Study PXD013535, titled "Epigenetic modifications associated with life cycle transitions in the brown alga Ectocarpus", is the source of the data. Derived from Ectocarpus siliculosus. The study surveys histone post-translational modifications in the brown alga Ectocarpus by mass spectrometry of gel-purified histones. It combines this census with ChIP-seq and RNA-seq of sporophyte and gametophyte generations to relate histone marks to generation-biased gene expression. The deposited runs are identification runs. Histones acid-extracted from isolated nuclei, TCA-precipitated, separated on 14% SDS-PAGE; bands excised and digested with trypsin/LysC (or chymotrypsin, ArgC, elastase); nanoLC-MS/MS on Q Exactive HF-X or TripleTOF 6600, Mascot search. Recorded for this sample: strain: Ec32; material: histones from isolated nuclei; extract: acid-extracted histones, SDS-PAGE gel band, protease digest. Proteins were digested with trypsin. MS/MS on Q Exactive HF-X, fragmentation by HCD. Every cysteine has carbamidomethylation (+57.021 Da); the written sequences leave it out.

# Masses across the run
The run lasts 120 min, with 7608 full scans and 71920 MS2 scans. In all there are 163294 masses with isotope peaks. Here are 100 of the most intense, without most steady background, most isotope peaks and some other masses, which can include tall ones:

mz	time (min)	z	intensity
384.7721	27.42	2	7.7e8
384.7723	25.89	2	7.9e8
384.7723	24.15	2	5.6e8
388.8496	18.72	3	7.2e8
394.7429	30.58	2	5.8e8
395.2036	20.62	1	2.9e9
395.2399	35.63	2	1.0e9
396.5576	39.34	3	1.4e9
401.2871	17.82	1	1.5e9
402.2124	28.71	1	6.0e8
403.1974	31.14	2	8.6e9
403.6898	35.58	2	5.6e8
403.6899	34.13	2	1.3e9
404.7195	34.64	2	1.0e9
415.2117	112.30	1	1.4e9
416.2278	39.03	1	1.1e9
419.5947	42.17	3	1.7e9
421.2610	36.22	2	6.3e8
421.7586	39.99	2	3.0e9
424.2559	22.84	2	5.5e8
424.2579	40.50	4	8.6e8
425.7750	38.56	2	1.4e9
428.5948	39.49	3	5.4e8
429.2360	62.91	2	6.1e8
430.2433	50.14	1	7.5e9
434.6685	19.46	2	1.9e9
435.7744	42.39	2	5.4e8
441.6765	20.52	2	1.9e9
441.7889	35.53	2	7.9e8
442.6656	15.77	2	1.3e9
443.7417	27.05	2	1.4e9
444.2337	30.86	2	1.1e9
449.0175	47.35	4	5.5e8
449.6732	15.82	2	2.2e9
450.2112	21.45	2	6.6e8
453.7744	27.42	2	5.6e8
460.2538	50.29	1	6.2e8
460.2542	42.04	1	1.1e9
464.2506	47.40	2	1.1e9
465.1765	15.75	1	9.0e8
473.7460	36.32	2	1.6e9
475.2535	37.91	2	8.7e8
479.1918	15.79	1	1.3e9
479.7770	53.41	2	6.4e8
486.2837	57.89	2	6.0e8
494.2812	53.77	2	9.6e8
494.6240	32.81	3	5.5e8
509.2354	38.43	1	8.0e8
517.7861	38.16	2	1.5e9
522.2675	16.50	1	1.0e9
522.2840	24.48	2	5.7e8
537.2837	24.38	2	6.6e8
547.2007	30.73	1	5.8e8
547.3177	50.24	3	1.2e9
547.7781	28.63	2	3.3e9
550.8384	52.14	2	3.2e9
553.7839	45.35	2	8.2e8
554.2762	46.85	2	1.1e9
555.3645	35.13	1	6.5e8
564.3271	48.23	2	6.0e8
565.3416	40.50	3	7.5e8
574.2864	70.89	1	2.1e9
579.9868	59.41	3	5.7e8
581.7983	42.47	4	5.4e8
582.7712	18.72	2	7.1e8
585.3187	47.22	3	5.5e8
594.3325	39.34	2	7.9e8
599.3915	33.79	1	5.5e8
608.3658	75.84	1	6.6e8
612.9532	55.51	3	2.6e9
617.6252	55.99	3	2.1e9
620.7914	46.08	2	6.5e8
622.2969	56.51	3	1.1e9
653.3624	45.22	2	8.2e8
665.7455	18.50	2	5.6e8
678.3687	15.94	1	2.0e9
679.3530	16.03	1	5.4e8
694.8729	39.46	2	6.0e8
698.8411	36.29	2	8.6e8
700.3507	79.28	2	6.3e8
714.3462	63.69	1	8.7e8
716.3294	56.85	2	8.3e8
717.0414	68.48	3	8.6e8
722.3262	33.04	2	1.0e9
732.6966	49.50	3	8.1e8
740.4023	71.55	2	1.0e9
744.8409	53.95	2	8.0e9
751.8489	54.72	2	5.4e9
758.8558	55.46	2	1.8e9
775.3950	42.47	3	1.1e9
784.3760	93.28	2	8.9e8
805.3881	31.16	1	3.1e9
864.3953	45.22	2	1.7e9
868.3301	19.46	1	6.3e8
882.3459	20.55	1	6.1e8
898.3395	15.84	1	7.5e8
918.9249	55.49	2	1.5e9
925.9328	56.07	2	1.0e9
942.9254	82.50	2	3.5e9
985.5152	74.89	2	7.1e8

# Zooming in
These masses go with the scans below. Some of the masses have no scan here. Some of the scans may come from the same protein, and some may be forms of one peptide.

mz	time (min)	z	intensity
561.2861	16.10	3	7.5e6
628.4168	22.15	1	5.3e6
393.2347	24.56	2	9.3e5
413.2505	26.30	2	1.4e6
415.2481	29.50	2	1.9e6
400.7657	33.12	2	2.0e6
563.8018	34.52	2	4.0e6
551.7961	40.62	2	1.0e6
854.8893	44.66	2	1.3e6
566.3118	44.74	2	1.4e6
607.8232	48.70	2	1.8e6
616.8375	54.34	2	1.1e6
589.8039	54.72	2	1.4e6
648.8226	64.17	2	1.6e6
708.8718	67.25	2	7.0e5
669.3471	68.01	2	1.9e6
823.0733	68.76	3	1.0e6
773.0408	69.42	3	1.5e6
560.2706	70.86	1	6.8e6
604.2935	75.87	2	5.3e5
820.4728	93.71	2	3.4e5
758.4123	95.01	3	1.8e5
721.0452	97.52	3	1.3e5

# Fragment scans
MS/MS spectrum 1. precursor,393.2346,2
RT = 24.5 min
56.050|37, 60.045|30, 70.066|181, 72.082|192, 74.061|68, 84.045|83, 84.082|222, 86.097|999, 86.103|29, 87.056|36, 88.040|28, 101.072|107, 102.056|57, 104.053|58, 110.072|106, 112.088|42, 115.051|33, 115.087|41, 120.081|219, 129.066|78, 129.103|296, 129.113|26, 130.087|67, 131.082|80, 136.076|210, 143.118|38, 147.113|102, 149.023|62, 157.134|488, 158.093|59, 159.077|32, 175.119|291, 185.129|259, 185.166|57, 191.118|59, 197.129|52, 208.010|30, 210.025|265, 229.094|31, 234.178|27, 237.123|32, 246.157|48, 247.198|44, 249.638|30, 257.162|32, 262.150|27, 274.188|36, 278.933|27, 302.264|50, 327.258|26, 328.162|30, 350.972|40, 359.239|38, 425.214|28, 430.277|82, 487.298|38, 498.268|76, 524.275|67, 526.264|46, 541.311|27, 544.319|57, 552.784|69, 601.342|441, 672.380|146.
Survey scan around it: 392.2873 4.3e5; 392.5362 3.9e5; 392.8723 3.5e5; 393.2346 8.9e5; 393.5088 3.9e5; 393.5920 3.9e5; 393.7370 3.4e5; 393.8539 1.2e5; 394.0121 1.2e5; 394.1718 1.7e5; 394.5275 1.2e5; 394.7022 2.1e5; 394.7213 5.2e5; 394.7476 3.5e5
Annotated peaks: 175.119 y1 +R, 274.188 y2 +V, 430.277 y4 +GV, 487.298 y5 +G, 544.319 y6 +G, 601.342 y7 +G, 672.380 y8 +A, 185.129 b2 +LA, 158.093 y1-17, 257.162 y2-17, 157.134 a2, 87.056 int(GG-28), 101.072 int(AG-28), 115.051 int(GG), 129.066 int(AG), 229.094 int(GGGG), 72.082 imm. V, 86.097 imm. L/I, 112.088 imm. R-17, 129.113 imm. R
Best hit: LAGGGGVVR - very strong, 98%
Source protein: Peptide n-glycanase, putative (Esi_0144_0041, D7FKH8)

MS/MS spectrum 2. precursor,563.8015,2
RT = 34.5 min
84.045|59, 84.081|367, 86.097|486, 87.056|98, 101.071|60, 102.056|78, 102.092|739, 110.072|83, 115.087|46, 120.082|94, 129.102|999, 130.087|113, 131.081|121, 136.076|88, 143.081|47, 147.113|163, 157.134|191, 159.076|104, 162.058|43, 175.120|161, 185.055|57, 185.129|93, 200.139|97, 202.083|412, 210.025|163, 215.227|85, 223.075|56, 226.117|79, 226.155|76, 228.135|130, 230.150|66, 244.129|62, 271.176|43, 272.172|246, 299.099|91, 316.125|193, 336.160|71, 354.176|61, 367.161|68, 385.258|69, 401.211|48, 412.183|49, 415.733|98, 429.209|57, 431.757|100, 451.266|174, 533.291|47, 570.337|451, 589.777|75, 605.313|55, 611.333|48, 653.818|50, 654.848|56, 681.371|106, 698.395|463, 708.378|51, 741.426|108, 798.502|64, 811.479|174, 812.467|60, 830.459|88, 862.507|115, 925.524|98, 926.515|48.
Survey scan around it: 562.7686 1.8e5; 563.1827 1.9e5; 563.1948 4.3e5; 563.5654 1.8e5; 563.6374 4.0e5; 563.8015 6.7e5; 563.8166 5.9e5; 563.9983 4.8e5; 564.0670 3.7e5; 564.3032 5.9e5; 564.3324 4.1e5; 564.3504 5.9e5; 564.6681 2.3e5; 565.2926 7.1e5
Annotated peaks: 175.120 y1 +R, 272.172 y2 +P, 385.258 y3 +L, 570.337 y5 +GQ, 698.395 y6 +Q, 811.479 y7 +L, 925.524 y8 +N, 202.083 b2 +SN, 316.125 b3 +N, 429.209 b4 +L, 681.371 y6-17, 185.055 b2-17, 299.099 b3-17, 412.183 b4-17, 84.045 imm. Q-17, 86.097 imm. L/I, 87.056 imm. N, 101.071 imm. Q
Best hit: SNNLQGQLPR - very strong, 99%
Source protein: Leucine Rich Repeat Protein Kinase (LRR-PK, D7FM46)

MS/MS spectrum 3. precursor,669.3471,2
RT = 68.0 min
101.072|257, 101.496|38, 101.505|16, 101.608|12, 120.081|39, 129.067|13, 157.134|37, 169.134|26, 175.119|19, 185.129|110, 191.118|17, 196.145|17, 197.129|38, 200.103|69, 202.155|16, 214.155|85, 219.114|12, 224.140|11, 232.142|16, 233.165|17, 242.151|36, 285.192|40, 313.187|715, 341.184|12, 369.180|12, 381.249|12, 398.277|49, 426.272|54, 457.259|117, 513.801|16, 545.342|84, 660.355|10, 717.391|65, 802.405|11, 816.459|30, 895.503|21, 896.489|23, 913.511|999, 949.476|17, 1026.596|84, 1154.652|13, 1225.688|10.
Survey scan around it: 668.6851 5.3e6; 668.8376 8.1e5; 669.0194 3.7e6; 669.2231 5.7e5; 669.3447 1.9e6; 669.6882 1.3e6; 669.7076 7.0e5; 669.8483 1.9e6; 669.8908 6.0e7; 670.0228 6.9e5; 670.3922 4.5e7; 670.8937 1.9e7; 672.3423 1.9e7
Annotated peaks: 175.119 y1 +R, 802.405 y7, 949.476 y8 +F, 233.165 a2, 101.072 imm. Q, 120.081 imm. F
Best hit: FLQFGDVVEQR - strong, 90%
Source protein: RRM Nup35-type domain-containing protein (Esi_0144_0001, D7FKE7)
Another precursor seems to contribute: IAQIPVGDSLLGR, charge 2, m/z 669.89; its peaks: 185.129 b2, 232.142 y2, 313.187 b3, 426.272 b4, 545.342 y5, 717.391 y7, 816.459 y8, 913.511 y9, 1026.596 y10, 1154.652 y11, 1225.688 y12

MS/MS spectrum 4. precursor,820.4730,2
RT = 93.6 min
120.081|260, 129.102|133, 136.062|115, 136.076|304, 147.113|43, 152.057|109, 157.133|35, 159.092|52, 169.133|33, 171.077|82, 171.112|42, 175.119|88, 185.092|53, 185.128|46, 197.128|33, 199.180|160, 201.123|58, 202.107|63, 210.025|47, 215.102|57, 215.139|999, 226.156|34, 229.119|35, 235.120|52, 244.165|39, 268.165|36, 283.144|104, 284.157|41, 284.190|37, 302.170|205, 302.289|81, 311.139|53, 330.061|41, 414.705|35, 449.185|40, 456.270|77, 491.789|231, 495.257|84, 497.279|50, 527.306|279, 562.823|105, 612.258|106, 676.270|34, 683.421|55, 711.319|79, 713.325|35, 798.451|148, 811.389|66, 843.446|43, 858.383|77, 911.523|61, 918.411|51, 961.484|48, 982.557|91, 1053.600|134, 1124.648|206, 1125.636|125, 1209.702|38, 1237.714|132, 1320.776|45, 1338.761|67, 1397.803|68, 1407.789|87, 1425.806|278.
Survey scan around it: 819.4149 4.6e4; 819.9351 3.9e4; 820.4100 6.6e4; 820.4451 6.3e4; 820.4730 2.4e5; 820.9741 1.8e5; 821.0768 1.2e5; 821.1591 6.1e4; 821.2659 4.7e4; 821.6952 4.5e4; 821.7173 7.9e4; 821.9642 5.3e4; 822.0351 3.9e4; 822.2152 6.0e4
Annotated peaks: 215.139 y2 +PV, 302.170 y3 +S, 683.421 b6, 798.451 b7 +D, 911.523 b8 +L, 456.270 b8^2+, 982.557 b9 +A, 491.789 b9^2+, 1053.600 b10 +A, 527.306 b10^2+, 1124.648 b11 +A, 562.823 b11^2+, 1237.714 b12 +L, 1338.761 b13 +T, 1425.806 b14 +S, 197.128 y2-18, 284.157 y3-18, 1320.776 b13-18, 1407.789 b14-18, 1397.803 a14, 157.133 int(LA-28), 185.092 int(SP), 185.128 int(LA), 201.123 int(ID-28), 229.119 int(ID)
Best hit: ARQTLIDLAAALTSPV - very strong, 99%
Source protein: Peptide n-glycanase, putative (Esi_0144_0041, D7FKH8)

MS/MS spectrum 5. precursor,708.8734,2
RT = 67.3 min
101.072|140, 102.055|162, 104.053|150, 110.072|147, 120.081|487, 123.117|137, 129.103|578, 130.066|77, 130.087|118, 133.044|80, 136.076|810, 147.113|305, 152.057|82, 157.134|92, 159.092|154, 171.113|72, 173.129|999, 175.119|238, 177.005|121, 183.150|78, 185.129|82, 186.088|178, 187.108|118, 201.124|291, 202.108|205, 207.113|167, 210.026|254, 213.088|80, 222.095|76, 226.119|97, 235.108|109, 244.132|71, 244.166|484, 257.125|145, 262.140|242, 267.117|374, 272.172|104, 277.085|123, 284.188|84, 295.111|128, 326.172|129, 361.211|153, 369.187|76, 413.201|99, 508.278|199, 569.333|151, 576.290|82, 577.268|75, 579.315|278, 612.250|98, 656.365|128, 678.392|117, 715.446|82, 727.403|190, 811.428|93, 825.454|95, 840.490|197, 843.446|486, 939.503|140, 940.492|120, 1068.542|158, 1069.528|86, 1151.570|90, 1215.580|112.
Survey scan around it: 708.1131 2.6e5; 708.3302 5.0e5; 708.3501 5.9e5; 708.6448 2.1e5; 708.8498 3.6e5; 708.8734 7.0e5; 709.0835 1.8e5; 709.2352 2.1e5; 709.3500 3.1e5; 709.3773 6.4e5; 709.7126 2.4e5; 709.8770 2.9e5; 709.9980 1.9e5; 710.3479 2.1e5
Annotated peaks: 147.113 y1 +K, 244.166 y2 +P, 569.333 y5 +PLD, 656.365 y6 +S, 727.403 y7 +A, 840.490 y8 +L, 235.108 b2 +YA, 577.268 b5 +DNL, 129.103 y1-18, 130.087 y1-17, 207.113 a2, 326.172 int(PLD), 136.076 imm. Y
Best hit: YADNLLASPLDPK - very strong, 99%
Source protein: Peptide n-glycanase, putative (Esi_0144_0041, D7FKH8)
Another precursor seems to contribute: TVM[Oxidation]ENFVAFVDK, charge 2, m/z 708.35; its peaks: 201.124 b2, 262.140 y2, 361.211 y3, 508.278 y4, 579.315 y5, 825.454 y7, 939.503 y8, 1068.542 y9, 1215.580 y10

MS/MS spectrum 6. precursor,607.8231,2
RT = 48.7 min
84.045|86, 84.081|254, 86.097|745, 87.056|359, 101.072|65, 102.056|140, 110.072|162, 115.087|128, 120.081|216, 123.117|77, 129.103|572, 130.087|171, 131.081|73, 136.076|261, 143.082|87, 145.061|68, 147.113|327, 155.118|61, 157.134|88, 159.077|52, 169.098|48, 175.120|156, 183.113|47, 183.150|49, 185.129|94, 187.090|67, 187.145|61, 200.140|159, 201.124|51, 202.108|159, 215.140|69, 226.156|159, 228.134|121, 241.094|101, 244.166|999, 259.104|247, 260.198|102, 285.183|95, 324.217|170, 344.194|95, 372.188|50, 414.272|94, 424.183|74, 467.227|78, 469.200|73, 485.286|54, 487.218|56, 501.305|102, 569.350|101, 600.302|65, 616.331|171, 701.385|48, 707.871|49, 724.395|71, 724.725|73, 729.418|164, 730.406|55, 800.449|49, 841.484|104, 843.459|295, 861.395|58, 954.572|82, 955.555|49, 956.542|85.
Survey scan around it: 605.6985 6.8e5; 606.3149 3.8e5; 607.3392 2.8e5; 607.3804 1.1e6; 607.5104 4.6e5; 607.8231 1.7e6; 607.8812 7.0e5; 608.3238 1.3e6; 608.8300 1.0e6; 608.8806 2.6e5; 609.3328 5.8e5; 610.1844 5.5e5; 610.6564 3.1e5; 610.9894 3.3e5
Annotated peaks: 147.113 y1 +K, 244.166 y2 +P, 414.272 y4 +GI, 501.305 y5 +S, 616.331 y6 +D, 729.418 y7 +L, 843.459 y8 +N, 956.542 y9 +L, 145.061 b2 +GS, 259.104 b3 +N, 372.188 b4 +L, 129.103 y1-18, 130.087 y1-17, 226.156 y2-18, 241.094 b3-18, 344.194 a4, 200.140 int(NL-28), 228.134 int(NL), 84.081 imm. K-17, 86.097 imm. L/I, 87.056 imm. N
Best hit: GSNLNLDSGIPK - very strong, 99%
Source protein: Uncharacterized protein (Esi_0444_0011, D7G1A8)

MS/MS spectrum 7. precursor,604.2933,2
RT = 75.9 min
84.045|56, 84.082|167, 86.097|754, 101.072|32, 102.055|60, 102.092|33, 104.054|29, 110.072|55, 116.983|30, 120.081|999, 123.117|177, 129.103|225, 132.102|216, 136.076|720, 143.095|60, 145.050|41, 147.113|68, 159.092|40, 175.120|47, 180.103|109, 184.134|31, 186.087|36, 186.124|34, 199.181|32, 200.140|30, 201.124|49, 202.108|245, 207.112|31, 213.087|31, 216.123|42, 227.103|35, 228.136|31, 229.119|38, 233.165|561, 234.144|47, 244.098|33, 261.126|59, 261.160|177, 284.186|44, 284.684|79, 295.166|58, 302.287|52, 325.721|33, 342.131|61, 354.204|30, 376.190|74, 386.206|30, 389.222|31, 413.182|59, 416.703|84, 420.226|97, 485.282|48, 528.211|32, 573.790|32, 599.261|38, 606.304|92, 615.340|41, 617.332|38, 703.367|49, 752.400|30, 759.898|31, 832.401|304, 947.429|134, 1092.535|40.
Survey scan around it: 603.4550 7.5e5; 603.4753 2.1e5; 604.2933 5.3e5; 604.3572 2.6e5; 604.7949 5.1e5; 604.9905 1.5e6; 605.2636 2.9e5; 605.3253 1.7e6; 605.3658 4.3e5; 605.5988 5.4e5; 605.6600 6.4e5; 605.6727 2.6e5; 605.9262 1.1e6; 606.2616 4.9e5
Annotated peaks: 147.113 y1 +K, 234.144 y2 +S, 420.226 y3 +W, 606.304 y4 +W, 832.401 y6 +PE, 416.703 y6^2+, 947.429 y7 +D, 261.160 b2 +FL, 376.190 b3 +D, 129.103 y1-18, 233.165 a2, 201.124 int(LD-28), 213.087 int(DP), 227.103 int(PE), 229.119 int(LD), 342.131 int(DPE), 413.182 int(PEW), 528.211 int(DPEW), 599.261 int(PEWW), 84.045 imm. E-18, 84.082 imm. K-17, 86.097 imm. L/I, 102.055 imm. E, 120.081 imm. F, 159.092 imm. W
Best hit: FLDPEWWSK - very strong, 99%
Source protein: Leucine Rich Repeat Protein Kinase (LRR-PK, D7FM46)

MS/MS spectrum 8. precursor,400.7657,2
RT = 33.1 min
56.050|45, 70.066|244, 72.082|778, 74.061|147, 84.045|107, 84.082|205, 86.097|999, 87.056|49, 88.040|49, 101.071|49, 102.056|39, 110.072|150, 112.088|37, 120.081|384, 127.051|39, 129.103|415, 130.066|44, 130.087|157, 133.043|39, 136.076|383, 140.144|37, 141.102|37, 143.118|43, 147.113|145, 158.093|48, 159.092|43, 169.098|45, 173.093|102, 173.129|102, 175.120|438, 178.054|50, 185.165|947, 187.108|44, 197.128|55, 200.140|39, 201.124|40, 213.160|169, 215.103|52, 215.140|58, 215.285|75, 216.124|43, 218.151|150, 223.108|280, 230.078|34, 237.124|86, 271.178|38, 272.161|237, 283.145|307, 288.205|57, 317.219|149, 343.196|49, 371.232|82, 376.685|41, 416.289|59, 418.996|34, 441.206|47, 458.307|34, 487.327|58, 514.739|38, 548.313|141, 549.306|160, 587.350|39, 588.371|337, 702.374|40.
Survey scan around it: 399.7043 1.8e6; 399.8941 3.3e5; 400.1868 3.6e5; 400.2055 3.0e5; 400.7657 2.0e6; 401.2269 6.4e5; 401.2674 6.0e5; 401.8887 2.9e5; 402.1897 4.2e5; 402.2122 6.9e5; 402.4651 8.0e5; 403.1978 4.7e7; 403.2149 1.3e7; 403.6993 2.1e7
Annotated peaks: 147.113 y1 +K, 218.151 y2 +A, 317.219 y3 +V, 416.289 y4 +V, 487.327 y5 +A, 588.371 y6 +T, 213.160 b2 +VI, 129.103 y1-18, 130.087 y1-17, 200.140 y2-18, 201.124 y2-17, 185.165 a2, 173.093 int(TA), 197.128 int(IT-18), 215.140 int(IT), 272.161 int(TAV), 371.232 int(TAVV), 72.082 imm. V, 74.061 imm. T, 84.082 imm. K-17, 86.097 imm. L/I
Best hit: VITAVVAK - strong, 95%
Source protein: Leucine Rich Repeat Protein Kinase (LRR-PK, D7FM46)

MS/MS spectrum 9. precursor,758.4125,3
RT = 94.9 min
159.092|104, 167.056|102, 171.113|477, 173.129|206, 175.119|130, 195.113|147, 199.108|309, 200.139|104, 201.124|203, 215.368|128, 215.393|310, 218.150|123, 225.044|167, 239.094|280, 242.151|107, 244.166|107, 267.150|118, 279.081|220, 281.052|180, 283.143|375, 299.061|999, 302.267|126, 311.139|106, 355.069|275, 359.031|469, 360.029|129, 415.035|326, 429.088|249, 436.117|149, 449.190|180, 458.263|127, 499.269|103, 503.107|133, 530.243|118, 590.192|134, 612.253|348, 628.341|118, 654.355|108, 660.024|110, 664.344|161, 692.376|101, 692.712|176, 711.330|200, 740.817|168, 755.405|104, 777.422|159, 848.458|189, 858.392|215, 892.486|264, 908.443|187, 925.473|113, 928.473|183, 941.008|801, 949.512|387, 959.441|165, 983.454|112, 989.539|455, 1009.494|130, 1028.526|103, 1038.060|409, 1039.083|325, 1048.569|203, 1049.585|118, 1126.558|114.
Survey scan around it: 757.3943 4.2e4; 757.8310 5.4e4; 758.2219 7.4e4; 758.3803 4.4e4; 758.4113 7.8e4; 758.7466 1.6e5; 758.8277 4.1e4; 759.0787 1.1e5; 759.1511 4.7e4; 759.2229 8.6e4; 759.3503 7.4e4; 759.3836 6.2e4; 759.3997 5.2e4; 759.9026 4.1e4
Annotated peaks: 664.344 y5, 777.422 y6 +L, 848.458 y7 +A, 949.512 y8 +T, 1048.569 y9 +V, 892.486 y16^2+, 941.008 y17^2+ +P, 989.539 y18^2+ +P, 660.024 y18^3+, 1038.060 y19^2+ +P, 692.376 y19^3+, 199.108 b2 +TP, 755.405 b8, 1126.558 b11 +LEE, 171.113 a2, 692.712 y19^3+ M+1
Best hit: TPPPPPPALEEVVTALETMRK - very strong, 99%
Source protein: Peptide n-glycanase, putative (Esi_0144_0041, D7FKH8)

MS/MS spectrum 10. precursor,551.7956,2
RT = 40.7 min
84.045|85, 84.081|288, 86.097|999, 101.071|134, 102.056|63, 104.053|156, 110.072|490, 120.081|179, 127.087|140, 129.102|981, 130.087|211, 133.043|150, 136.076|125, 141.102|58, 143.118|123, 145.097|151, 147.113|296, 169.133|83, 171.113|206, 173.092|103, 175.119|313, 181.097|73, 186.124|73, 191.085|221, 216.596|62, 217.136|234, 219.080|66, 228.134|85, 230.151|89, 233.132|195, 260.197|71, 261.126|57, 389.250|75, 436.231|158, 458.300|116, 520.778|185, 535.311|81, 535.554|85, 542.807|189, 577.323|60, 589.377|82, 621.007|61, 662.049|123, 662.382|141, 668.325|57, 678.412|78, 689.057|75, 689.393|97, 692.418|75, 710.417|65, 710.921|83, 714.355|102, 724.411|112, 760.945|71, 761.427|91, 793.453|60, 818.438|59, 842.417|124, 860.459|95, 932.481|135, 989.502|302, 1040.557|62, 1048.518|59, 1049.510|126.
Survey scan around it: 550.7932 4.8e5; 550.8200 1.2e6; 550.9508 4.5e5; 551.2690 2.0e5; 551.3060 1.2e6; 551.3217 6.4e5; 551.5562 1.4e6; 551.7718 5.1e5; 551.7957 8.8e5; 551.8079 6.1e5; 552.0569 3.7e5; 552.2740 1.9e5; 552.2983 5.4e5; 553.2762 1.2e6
Annotated peaks: 175.119 y1 +R, 389.250 y3 +LT, 818.438 y8, 932.481 y10 +GG, 989.502 y11 +G, 171.113 b2 +IG, 228.134 b3 +G, 143.118 a2, 86.097 imm. L/I
Best hit: IGGGGGDSILTR - very strong, 99%
Source protein: Uncharacterized protein (Esi_0003_0119, D7FVZ0)

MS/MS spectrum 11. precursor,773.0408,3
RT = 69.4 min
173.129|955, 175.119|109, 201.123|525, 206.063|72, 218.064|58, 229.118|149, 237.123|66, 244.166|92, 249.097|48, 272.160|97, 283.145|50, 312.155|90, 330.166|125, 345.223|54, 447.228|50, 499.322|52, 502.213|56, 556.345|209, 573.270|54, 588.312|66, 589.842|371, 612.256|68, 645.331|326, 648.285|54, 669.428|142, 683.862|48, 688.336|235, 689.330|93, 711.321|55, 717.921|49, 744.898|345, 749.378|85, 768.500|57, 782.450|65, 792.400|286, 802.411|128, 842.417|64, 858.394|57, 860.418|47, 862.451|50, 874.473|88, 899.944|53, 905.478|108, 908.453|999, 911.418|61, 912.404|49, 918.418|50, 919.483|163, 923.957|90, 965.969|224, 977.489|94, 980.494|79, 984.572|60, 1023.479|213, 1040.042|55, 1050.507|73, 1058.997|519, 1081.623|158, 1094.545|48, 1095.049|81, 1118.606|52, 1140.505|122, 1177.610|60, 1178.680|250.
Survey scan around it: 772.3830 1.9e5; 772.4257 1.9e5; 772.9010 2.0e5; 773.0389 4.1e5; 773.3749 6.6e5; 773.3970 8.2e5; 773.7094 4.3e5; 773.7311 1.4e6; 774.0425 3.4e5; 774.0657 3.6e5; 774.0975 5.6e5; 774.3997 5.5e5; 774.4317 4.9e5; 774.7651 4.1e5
Annotated peaks: 175.119 y1 +R, 345.223 y3 +GL, 588.312 y6 +GGE, 645.331 y7 +G, 792.400 y8 +F, 905.478 y9 +L, 1118.606 y12 +GGV, 744.898 y15^2+ +VRD, 802.411 y16^2+ +D, 908.453 y18^2+ +PD, 965.969 y19^2+ +D, 1023.479 y20^2+ +D, 1058.997 y21^2+ +A, 201.123 b2 +SL, 272.160 b3 +A, 502.213 b5 +DD, 899.944 y18-17^2+, 648.285 b13-18^2+, 173.129 a2, 244.166 a3
Best hit: SLADDPDDVRDGGVLFGGGEGLR - very strong, 99%
Source protein: RRM Nup35-type domain-containing protein (Esi_0144_0001, D7FKE7)

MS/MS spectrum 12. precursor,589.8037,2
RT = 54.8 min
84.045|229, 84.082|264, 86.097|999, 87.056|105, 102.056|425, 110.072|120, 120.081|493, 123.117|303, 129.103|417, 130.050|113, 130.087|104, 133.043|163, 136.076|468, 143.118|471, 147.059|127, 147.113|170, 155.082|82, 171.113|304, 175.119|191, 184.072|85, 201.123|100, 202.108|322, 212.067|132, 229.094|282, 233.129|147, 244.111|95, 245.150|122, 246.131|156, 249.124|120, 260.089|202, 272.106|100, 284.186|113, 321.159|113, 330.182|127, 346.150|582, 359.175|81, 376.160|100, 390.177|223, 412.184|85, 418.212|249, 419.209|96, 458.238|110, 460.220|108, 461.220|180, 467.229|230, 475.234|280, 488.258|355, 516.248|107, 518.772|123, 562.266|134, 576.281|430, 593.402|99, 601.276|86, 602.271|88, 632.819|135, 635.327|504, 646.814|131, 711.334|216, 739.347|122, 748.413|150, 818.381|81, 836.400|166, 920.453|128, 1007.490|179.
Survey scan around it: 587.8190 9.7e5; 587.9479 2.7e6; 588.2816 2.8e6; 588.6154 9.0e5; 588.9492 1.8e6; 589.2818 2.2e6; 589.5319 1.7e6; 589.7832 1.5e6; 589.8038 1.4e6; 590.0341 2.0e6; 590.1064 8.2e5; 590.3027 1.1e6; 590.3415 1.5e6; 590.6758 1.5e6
Annotated peaks: 175.119 y1 +R, 488.258 y6, 635.327 y7 +F, 748.413 y8 +I, 920.453 y10 +GD, 1007.490 y11 +S, 171.113 b2 +GL, 412.184 b5-18, 143.118 a2, 260.089 int(SGD), 86.097 imm. L/I, 120.081 imm. F
Best hit: GLSGDIFGGGAAR picked at isotope +1 - very strong, 99%
Source protein: Uncharacterized protein (Esi_0444_0011, D7G1A8)

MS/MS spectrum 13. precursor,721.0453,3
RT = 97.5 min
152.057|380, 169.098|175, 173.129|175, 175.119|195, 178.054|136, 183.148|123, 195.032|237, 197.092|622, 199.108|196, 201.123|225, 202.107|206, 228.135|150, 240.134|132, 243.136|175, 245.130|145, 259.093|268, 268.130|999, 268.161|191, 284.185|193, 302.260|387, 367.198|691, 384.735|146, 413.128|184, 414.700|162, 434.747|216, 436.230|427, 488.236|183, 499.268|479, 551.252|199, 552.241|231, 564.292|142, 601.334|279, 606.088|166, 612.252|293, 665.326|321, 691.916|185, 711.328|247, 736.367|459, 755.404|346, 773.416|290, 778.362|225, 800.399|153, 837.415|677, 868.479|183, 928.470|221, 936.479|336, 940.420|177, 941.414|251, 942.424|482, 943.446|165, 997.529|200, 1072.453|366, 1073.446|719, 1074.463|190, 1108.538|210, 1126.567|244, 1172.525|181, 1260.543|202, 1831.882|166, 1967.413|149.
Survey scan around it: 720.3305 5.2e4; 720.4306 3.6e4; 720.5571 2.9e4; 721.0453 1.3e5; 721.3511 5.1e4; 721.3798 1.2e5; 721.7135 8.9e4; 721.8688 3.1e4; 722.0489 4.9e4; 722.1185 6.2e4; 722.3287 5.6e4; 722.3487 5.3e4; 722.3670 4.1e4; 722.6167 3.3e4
Against scan 9, the neutral mass is about 112.10 Da lighter. The peaks in common include scan 9's b2, b8 and b11. Shifted by that mass: that scan's y5 to 552.241 (y4 here), y6 to 665.326 (y5 here), y7 to 736.367 (y6 here), y8 to 837.415 (y7 here), y9 to 936.479 (y8 here).
Annotated peaks: 175.119 y1 +R, 552.241 y4 +ETM[Oxidation], 665.326 y5 +L, 736.367 y6 +A, 837.415 y7 +T, 936.479 y8 +V, 199.108 b2 +TP, 755.404 b8, 868.479 b9 +L, 997.529 b10 +E, 1126.567 b11 +E, 773.416 y7-64, 268.161 a3
Best hit: TPPPPPPALEEVVTALETM[Oxidation]R - very strong, 99%
Source protein: Peptide n-glycanase, putative (Esi_0144_0041, D7FKH8)

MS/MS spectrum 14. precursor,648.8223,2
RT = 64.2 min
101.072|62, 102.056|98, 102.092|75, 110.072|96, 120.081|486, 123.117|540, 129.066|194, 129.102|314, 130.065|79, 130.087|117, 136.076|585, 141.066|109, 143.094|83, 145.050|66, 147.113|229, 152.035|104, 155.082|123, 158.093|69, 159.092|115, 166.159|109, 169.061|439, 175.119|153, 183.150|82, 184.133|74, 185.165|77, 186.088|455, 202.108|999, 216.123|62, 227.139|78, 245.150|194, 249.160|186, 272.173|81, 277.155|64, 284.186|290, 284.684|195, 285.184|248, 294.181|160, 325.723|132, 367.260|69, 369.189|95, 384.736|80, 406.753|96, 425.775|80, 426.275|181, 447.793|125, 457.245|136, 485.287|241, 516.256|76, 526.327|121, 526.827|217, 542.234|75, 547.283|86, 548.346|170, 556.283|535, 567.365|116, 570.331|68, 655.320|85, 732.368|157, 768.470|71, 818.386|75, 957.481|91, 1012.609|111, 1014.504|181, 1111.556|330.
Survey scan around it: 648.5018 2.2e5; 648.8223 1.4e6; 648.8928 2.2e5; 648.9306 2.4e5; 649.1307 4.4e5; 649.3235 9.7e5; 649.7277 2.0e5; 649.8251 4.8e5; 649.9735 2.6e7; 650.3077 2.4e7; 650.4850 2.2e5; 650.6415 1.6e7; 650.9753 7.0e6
Annotated peaks: 147.113 y1 +K, 294.181 y2 +F, 457.245 y3 +Y, 570.331 y4 +L, 957.481 y7 +SNW, 1014.504 y8 +G, 1111.556 y9 +P, 556.283 y9^2+, 186.088 b2 +GQ, 129.102 y1-18, 130.087 y1-17, 277.155 y2-17, 547.283 y9-18^2+, 169.061 b2-17, 158.093 a2, 542.234 int(PGSNW), 655.320 int(PGSNWL), 101.072 imm. Q, 120.081 imm. F, 136.076 imm. Y, 159.092 imm. W
Best hit: GQPGSNWLYFK - very strong, 99%
Source protein: RRM Nup35-type domain-containing protein (Esi_0144_0001, D7FKE7)

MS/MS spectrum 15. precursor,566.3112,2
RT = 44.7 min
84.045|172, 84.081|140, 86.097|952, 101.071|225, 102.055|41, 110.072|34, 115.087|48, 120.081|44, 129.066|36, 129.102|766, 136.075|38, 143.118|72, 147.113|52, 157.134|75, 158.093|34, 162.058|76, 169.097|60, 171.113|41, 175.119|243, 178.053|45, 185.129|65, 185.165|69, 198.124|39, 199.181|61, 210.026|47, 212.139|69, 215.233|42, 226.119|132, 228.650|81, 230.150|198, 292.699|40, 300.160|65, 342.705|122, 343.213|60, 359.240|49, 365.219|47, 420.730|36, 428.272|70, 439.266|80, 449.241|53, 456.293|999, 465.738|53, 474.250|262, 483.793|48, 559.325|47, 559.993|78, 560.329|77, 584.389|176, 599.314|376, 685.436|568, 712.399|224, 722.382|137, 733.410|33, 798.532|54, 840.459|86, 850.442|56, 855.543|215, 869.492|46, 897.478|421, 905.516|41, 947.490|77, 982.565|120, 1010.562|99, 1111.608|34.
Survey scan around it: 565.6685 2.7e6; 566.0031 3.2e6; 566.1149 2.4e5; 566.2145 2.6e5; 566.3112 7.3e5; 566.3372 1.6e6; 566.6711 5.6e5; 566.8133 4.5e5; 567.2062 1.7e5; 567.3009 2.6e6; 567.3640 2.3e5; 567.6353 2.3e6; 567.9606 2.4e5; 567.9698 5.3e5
Annotated peaks: 175.119 y1 +R, 359.240 y3 +LA, 559.325 y5 +EA, 722.382 y6 +Y, 850.442 y7 +Q, 947.490 y8 +P, 474.250 y8^2+, 185.129 b2 +IA, 158.093 y1-17, 465.738 y8-17^2+, 157.134 a2, 84.045 imm. E-18, 86.097 imm. L/I, 101.071 imm. Q, 102.055 imm. E, 136.075 imm. Y
Best hit: IAPQYEALAR - very strong, 99%
Source protein: Peptide n-glycanase, putative (Esi_0144_0041, D7FKH8)

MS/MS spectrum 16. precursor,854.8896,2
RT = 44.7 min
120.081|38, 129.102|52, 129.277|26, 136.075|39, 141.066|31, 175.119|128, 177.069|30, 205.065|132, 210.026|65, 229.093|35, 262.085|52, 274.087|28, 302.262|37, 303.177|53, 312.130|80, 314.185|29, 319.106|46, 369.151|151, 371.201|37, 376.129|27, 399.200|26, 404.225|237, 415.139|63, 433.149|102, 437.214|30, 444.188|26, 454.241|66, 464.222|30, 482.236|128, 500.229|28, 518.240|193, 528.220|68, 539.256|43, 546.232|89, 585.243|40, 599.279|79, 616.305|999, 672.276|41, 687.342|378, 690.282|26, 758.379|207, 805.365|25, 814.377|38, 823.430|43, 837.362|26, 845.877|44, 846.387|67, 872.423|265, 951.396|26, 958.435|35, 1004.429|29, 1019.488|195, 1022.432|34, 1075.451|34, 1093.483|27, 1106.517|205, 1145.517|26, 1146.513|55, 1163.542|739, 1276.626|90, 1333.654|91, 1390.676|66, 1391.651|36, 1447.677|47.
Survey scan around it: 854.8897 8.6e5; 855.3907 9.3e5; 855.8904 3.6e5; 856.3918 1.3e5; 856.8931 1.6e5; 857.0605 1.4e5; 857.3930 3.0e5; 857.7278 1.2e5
Annotated peaks: 175.119 y1 +R, 303.177 y2 +Q, 404.225 y3 +T, 616.305 y5 +PD, 687.342 y6 +A, 758.379 y7 +A, 872.423 y8 +N, 1019.488 y9 +F, 1106.517 y10 +S, 1163.542 y11 +G, 1276.626 y12 +I, 1333.654 y13 +G, 1390.676 y14 +G, 1447.677 y15 +G, 205.065 b2 +M[Oxidation]G, 262.085 b3 +G, 319.106 b4 +G, 376.129 b5 +G, 433.149 b6 +G, 546.232 b7 +I, 690.282 b9 +GS, 837.362 b10 +F, 951.396 b11 +N, 1022.432 b12 +A, 1093.483 b13 +A, 599.279 y5-17, 1145.517 y11-18, 1146.513 y11-17, 141.066 b2-64, 312.130 b5-64, 369.151 b6-64, 415.139 b6-18, 482.236 b7-64, 528.220 b7-18, 539.256 b8-64, 585.243 b8-18, 672.276 b9-18, 958.435 b12-64, 1004.429 b12-18, 1075.451 b13-18, 177.069 a2, 518.240 a7, 845.877 precursor-18^2+, 846.387 precursor-17^2+, 229.093 int(GGGG), 120.081 imm. F
Best hit: M[Oxidation]GGGGGIGSFNAAPDTQR - very strong, 99%
Source protein: RRM Nup35-type domain-containing protein (Esi_0144_0001, D7FKE7)

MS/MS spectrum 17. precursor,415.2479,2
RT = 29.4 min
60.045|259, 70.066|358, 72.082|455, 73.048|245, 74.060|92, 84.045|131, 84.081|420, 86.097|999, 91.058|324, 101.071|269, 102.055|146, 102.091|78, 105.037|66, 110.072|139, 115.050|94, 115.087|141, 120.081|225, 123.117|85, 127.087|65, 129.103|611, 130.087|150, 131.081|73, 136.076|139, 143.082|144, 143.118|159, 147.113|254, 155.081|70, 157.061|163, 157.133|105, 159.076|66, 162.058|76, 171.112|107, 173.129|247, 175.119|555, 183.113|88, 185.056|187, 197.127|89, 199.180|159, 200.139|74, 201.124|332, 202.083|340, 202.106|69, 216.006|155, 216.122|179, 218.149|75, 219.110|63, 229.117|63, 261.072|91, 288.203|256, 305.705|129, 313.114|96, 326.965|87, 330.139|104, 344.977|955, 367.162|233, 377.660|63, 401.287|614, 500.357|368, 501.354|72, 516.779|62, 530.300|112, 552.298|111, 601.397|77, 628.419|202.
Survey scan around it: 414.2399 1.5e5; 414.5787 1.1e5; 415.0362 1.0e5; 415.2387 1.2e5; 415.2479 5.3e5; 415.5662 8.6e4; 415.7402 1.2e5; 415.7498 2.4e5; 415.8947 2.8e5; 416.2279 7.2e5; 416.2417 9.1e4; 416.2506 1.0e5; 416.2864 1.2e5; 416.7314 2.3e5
Annotated peaks: 175.119 y1 +R, 288.203 y2 +I, 401.287 y3 +L, 500.357 y4 +V, 628.419 y5 +Q, 202.083 b2 +SN, 330.139 b3 +Q, 185.056 b2-17, 313.114 b3-17, 60.045 a1, 72.082 imm. V, 84.045 imm. Q-17, 86.097 imm. L/I, 101.071 imm. Q
Best hit: SNQVLIR - very strong, 98%
Source protein: RRM Nup35-type domain-containing protein (Esi_0144_0001, D7FKE7)

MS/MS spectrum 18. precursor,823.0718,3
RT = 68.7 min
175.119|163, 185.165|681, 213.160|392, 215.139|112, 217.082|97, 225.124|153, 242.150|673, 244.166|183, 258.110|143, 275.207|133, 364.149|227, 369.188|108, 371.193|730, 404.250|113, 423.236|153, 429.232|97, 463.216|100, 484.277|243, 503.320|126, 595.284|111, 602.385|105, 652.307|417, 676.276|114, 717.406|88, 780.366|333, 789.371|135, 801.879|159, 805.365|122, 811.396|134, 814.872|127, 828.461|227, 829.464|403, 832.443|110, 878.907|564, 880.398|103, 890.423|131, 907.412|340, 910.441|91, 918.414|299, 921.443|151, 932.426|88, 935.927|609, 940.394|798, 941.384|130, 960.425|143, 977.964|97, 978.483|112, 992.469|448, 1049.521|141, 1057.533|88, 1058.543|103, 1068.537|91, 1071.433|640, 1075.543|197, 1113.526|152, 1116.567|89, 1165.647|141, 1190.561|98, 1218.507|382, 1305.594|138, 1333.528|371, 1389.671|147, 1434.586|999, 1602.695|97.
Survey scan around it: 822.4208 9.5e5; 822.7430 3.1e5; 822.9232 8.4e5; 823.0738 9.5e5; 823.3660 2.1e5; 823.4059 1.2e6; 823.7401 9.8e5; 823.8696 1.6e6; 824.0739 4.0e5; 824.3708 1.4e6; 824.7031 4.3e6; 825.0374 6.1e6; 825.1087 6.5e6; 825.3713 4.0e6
Annotated peaks: 275.207 y2 +KK, 404.250 y3 +E, 503.320 y4 +V, 602.385 y5 +V, 717.406 y6 +D, 832.443 y7 +D, 1075.543 y9 +GW, 1190.561 y10 +D, 1305.594 y11 +D, 801.879 y14^2+ +PAE, 878.907 y16^2+ +PG, 907.412 y17^2+ +G, 935.927 y18^2+ +G, 992.469 y19^2+ +L, 1113.526 y21^2+ +EI, 242.150 b2 +LQ, 371.193 b3 +E, 484.277 b4 +I, 1057.533 y9-18, 225.124 b2-17, 1058.543 y9-18 M+1
Best hit: LQEILGGPGPAEDDGWDDVVEKK - very strong, 99%
Source protein: Uncharacterized protein (Esi_0444_0011, D7G1A8)

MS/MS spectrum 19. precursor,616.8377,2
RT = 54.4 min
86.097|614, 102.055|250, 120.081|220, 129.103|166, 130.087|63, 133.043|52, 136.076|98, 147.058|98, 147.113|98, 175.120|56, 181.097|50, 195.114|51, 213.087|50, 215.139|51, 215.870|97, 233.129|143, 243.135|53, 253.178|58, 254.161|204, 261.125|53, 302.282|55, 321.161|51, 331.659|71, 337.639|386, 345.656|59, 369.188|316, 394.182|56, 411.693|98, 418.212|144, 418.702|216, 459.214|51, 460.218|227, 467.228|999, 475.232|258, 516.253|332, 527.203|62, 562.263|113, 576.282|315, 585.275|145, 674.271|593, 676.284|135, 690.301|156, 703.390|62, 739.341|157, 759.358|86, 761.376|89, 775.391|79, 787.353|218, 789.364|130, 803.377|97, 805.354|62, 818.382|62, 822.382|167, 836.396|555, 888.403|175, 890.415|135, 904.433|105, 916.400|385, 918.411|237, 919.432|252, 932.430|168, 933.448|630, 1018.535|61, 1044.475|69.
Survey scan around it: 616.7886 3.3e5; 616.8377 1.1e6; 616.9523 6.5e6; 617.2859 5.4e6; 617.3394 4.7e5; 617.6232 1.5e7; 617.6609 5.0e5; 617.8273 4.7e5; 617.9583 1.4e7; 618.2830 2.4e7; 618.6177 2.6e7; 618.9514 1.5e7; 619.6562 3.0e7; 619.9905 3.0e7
Annotated peaks: -
Best hit: none found

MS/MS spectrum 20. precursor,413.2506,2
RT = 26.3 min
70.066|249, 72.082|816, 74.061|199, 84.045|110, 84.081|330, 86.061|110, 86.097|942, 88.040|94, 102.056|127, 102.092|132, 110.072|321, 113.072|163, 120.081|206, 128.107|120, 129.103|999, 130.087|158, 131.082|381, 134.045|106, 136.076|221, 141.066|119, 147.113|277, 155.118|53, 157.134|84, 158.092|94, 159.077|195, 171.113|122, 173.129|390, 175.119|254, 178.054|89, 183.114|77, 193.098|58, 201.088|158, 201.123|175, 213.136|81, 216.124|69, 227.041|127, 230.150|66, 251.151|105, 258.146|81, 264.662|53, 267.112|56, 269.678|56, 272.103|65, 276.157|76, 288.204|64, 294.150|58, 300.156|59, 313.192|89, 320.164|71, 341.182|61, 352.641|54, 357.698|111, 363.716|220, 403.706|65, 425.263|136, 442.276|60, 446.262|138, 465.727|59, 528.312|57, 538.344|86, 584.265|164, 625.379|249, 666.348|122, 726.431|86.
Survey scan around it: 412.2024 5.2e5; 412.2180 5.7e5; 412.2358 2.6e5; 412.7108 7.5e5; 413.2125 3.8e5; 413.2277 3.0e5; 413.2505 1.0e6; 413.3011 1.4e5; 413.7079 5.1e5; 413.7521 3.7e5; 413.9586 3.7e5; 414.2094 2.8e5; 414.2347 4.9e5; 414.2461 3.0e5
Annotated peaks: 175.119 y1 +R, 288.204 y2 +L, 425.263 y3 +H, 538.344 y4 +L, 269.678 y4^2+, 625.379 y5 +S, 313.192 y5^2+, 726.431 y6 +T, 363.716 y6^2+, 201.123 b2 +VT, 158.092 y1-17, 183.114 b2-18, 173.129 a2, 72.082 imm. V, 74.061 imm. T, 86.097 imm. L/I, 110.072 imm. H
Best hit: VTSLHLR - very strong, 99%
Source protein: Leucine Rich Repeat Protein Kinase (LRR-PK, D7FM46)

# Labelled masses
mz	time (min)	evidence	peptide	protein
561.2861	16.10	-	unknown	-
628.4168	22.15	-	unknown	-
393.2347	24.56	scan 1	LAGGGGVVR	Peptide n-glycanase, putative (D7FKH8)
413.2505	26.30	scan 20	VTSLHLR	LRR-PK
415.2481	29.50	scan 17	SNQVLIR	RRM Nup35-type domain-containing protein (D7FKE7)
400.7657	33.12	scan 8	VITAVVAK	LRR-PK
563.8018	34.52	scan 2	SNNLQGQLPR	LRR-PK
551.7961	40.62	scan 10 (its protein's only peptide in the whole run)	IGGGGGDSILTR	Uncharacterized protein (D7FVZ0) (rests on one peptide)
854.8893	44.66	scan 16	M[Oxidation]GGGGGIGSFNAAPDTQR	RRM Nup35-type domain-containing protein (D7FKE7)
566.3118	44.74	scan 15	IAPQYEALAR	Peptide n-glycanase, putative (D7FKH8)
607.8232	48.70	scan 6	GSNLNLDSGIPK	Uncharacterized protein (D7G1A8)
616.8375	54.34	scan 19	unknown	-
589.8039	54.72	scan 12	GLSGDIFGGGAAR picked at isotope +1	Uncharacterized protein (D7G1A8)
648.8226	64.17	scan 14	GQPGSNWLYFK	RRM Nup35-type domain-containing protein (D7FKE7)
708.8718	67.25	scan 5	YADNLLASPLDPK	Peptide n-glycanase, putative (D7FKH8)
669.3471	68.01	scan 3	FLQFGDVVEQR	RRM Nup35-type domain-containing protein (D7FKE7)
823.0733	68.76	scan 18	LQEILGGPGPAEDDGWDDVVEKK	Uncharacterized protein (D7G1A8)
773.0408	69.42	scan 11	SLADDPDDVRDGGVLFGGGEGLR	RRM Nup35-type domain-containing protein (D7FKE7)
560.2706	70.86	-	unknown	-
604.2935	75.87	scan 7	FLDPEWWSK	LRR-PK
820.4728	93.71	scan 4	ARQTLIDLAAALTSPV	Peptide n-glycanase, putative (D7FKH8)
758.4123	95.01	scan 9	TPPPPPPALEEVVTALETMRK	Peptide n-glycanase, putative (D7FKH8)
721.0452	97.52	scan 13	TPPPPPPALEEVVTALETM[Oxidation]R	Peptide n-glycanase, putative (D7FKH8)

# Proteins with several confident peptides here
- Scans 1, 4, 5, 9, 13 and 15: 6 peptides of Peptide n-glycanase, putative (Esi_0144_0041, D7FKH8). These scans cover residues 38-47, 1228-1261, 1279-1287 and 1319-1334 of its 1334 residues.
- Scans 2, 7, 8 and 20: 4 peptides of Leucine Rich Repeat Protein Kinase (LRR-PK, D7FM46). These scans cover residues 33-41, 344-351 and 513-529 of its 866 residues.
- Scans 3, 11, 14, 16 and 17: 5 peptides of RRM Nup35-type domain-containing protein (Esi_0144_0001, D7FKE7). These scans cover residues 184-206, 223-240 and 254-282 of its 324 residues.
- Scans 6, 12 and 18: 3 peptides of Uncharacterized protein (Esi_0444_0011, D7G1A8). These scans cover residues 28-39, 49-71 and 141-153 of its 199 residues.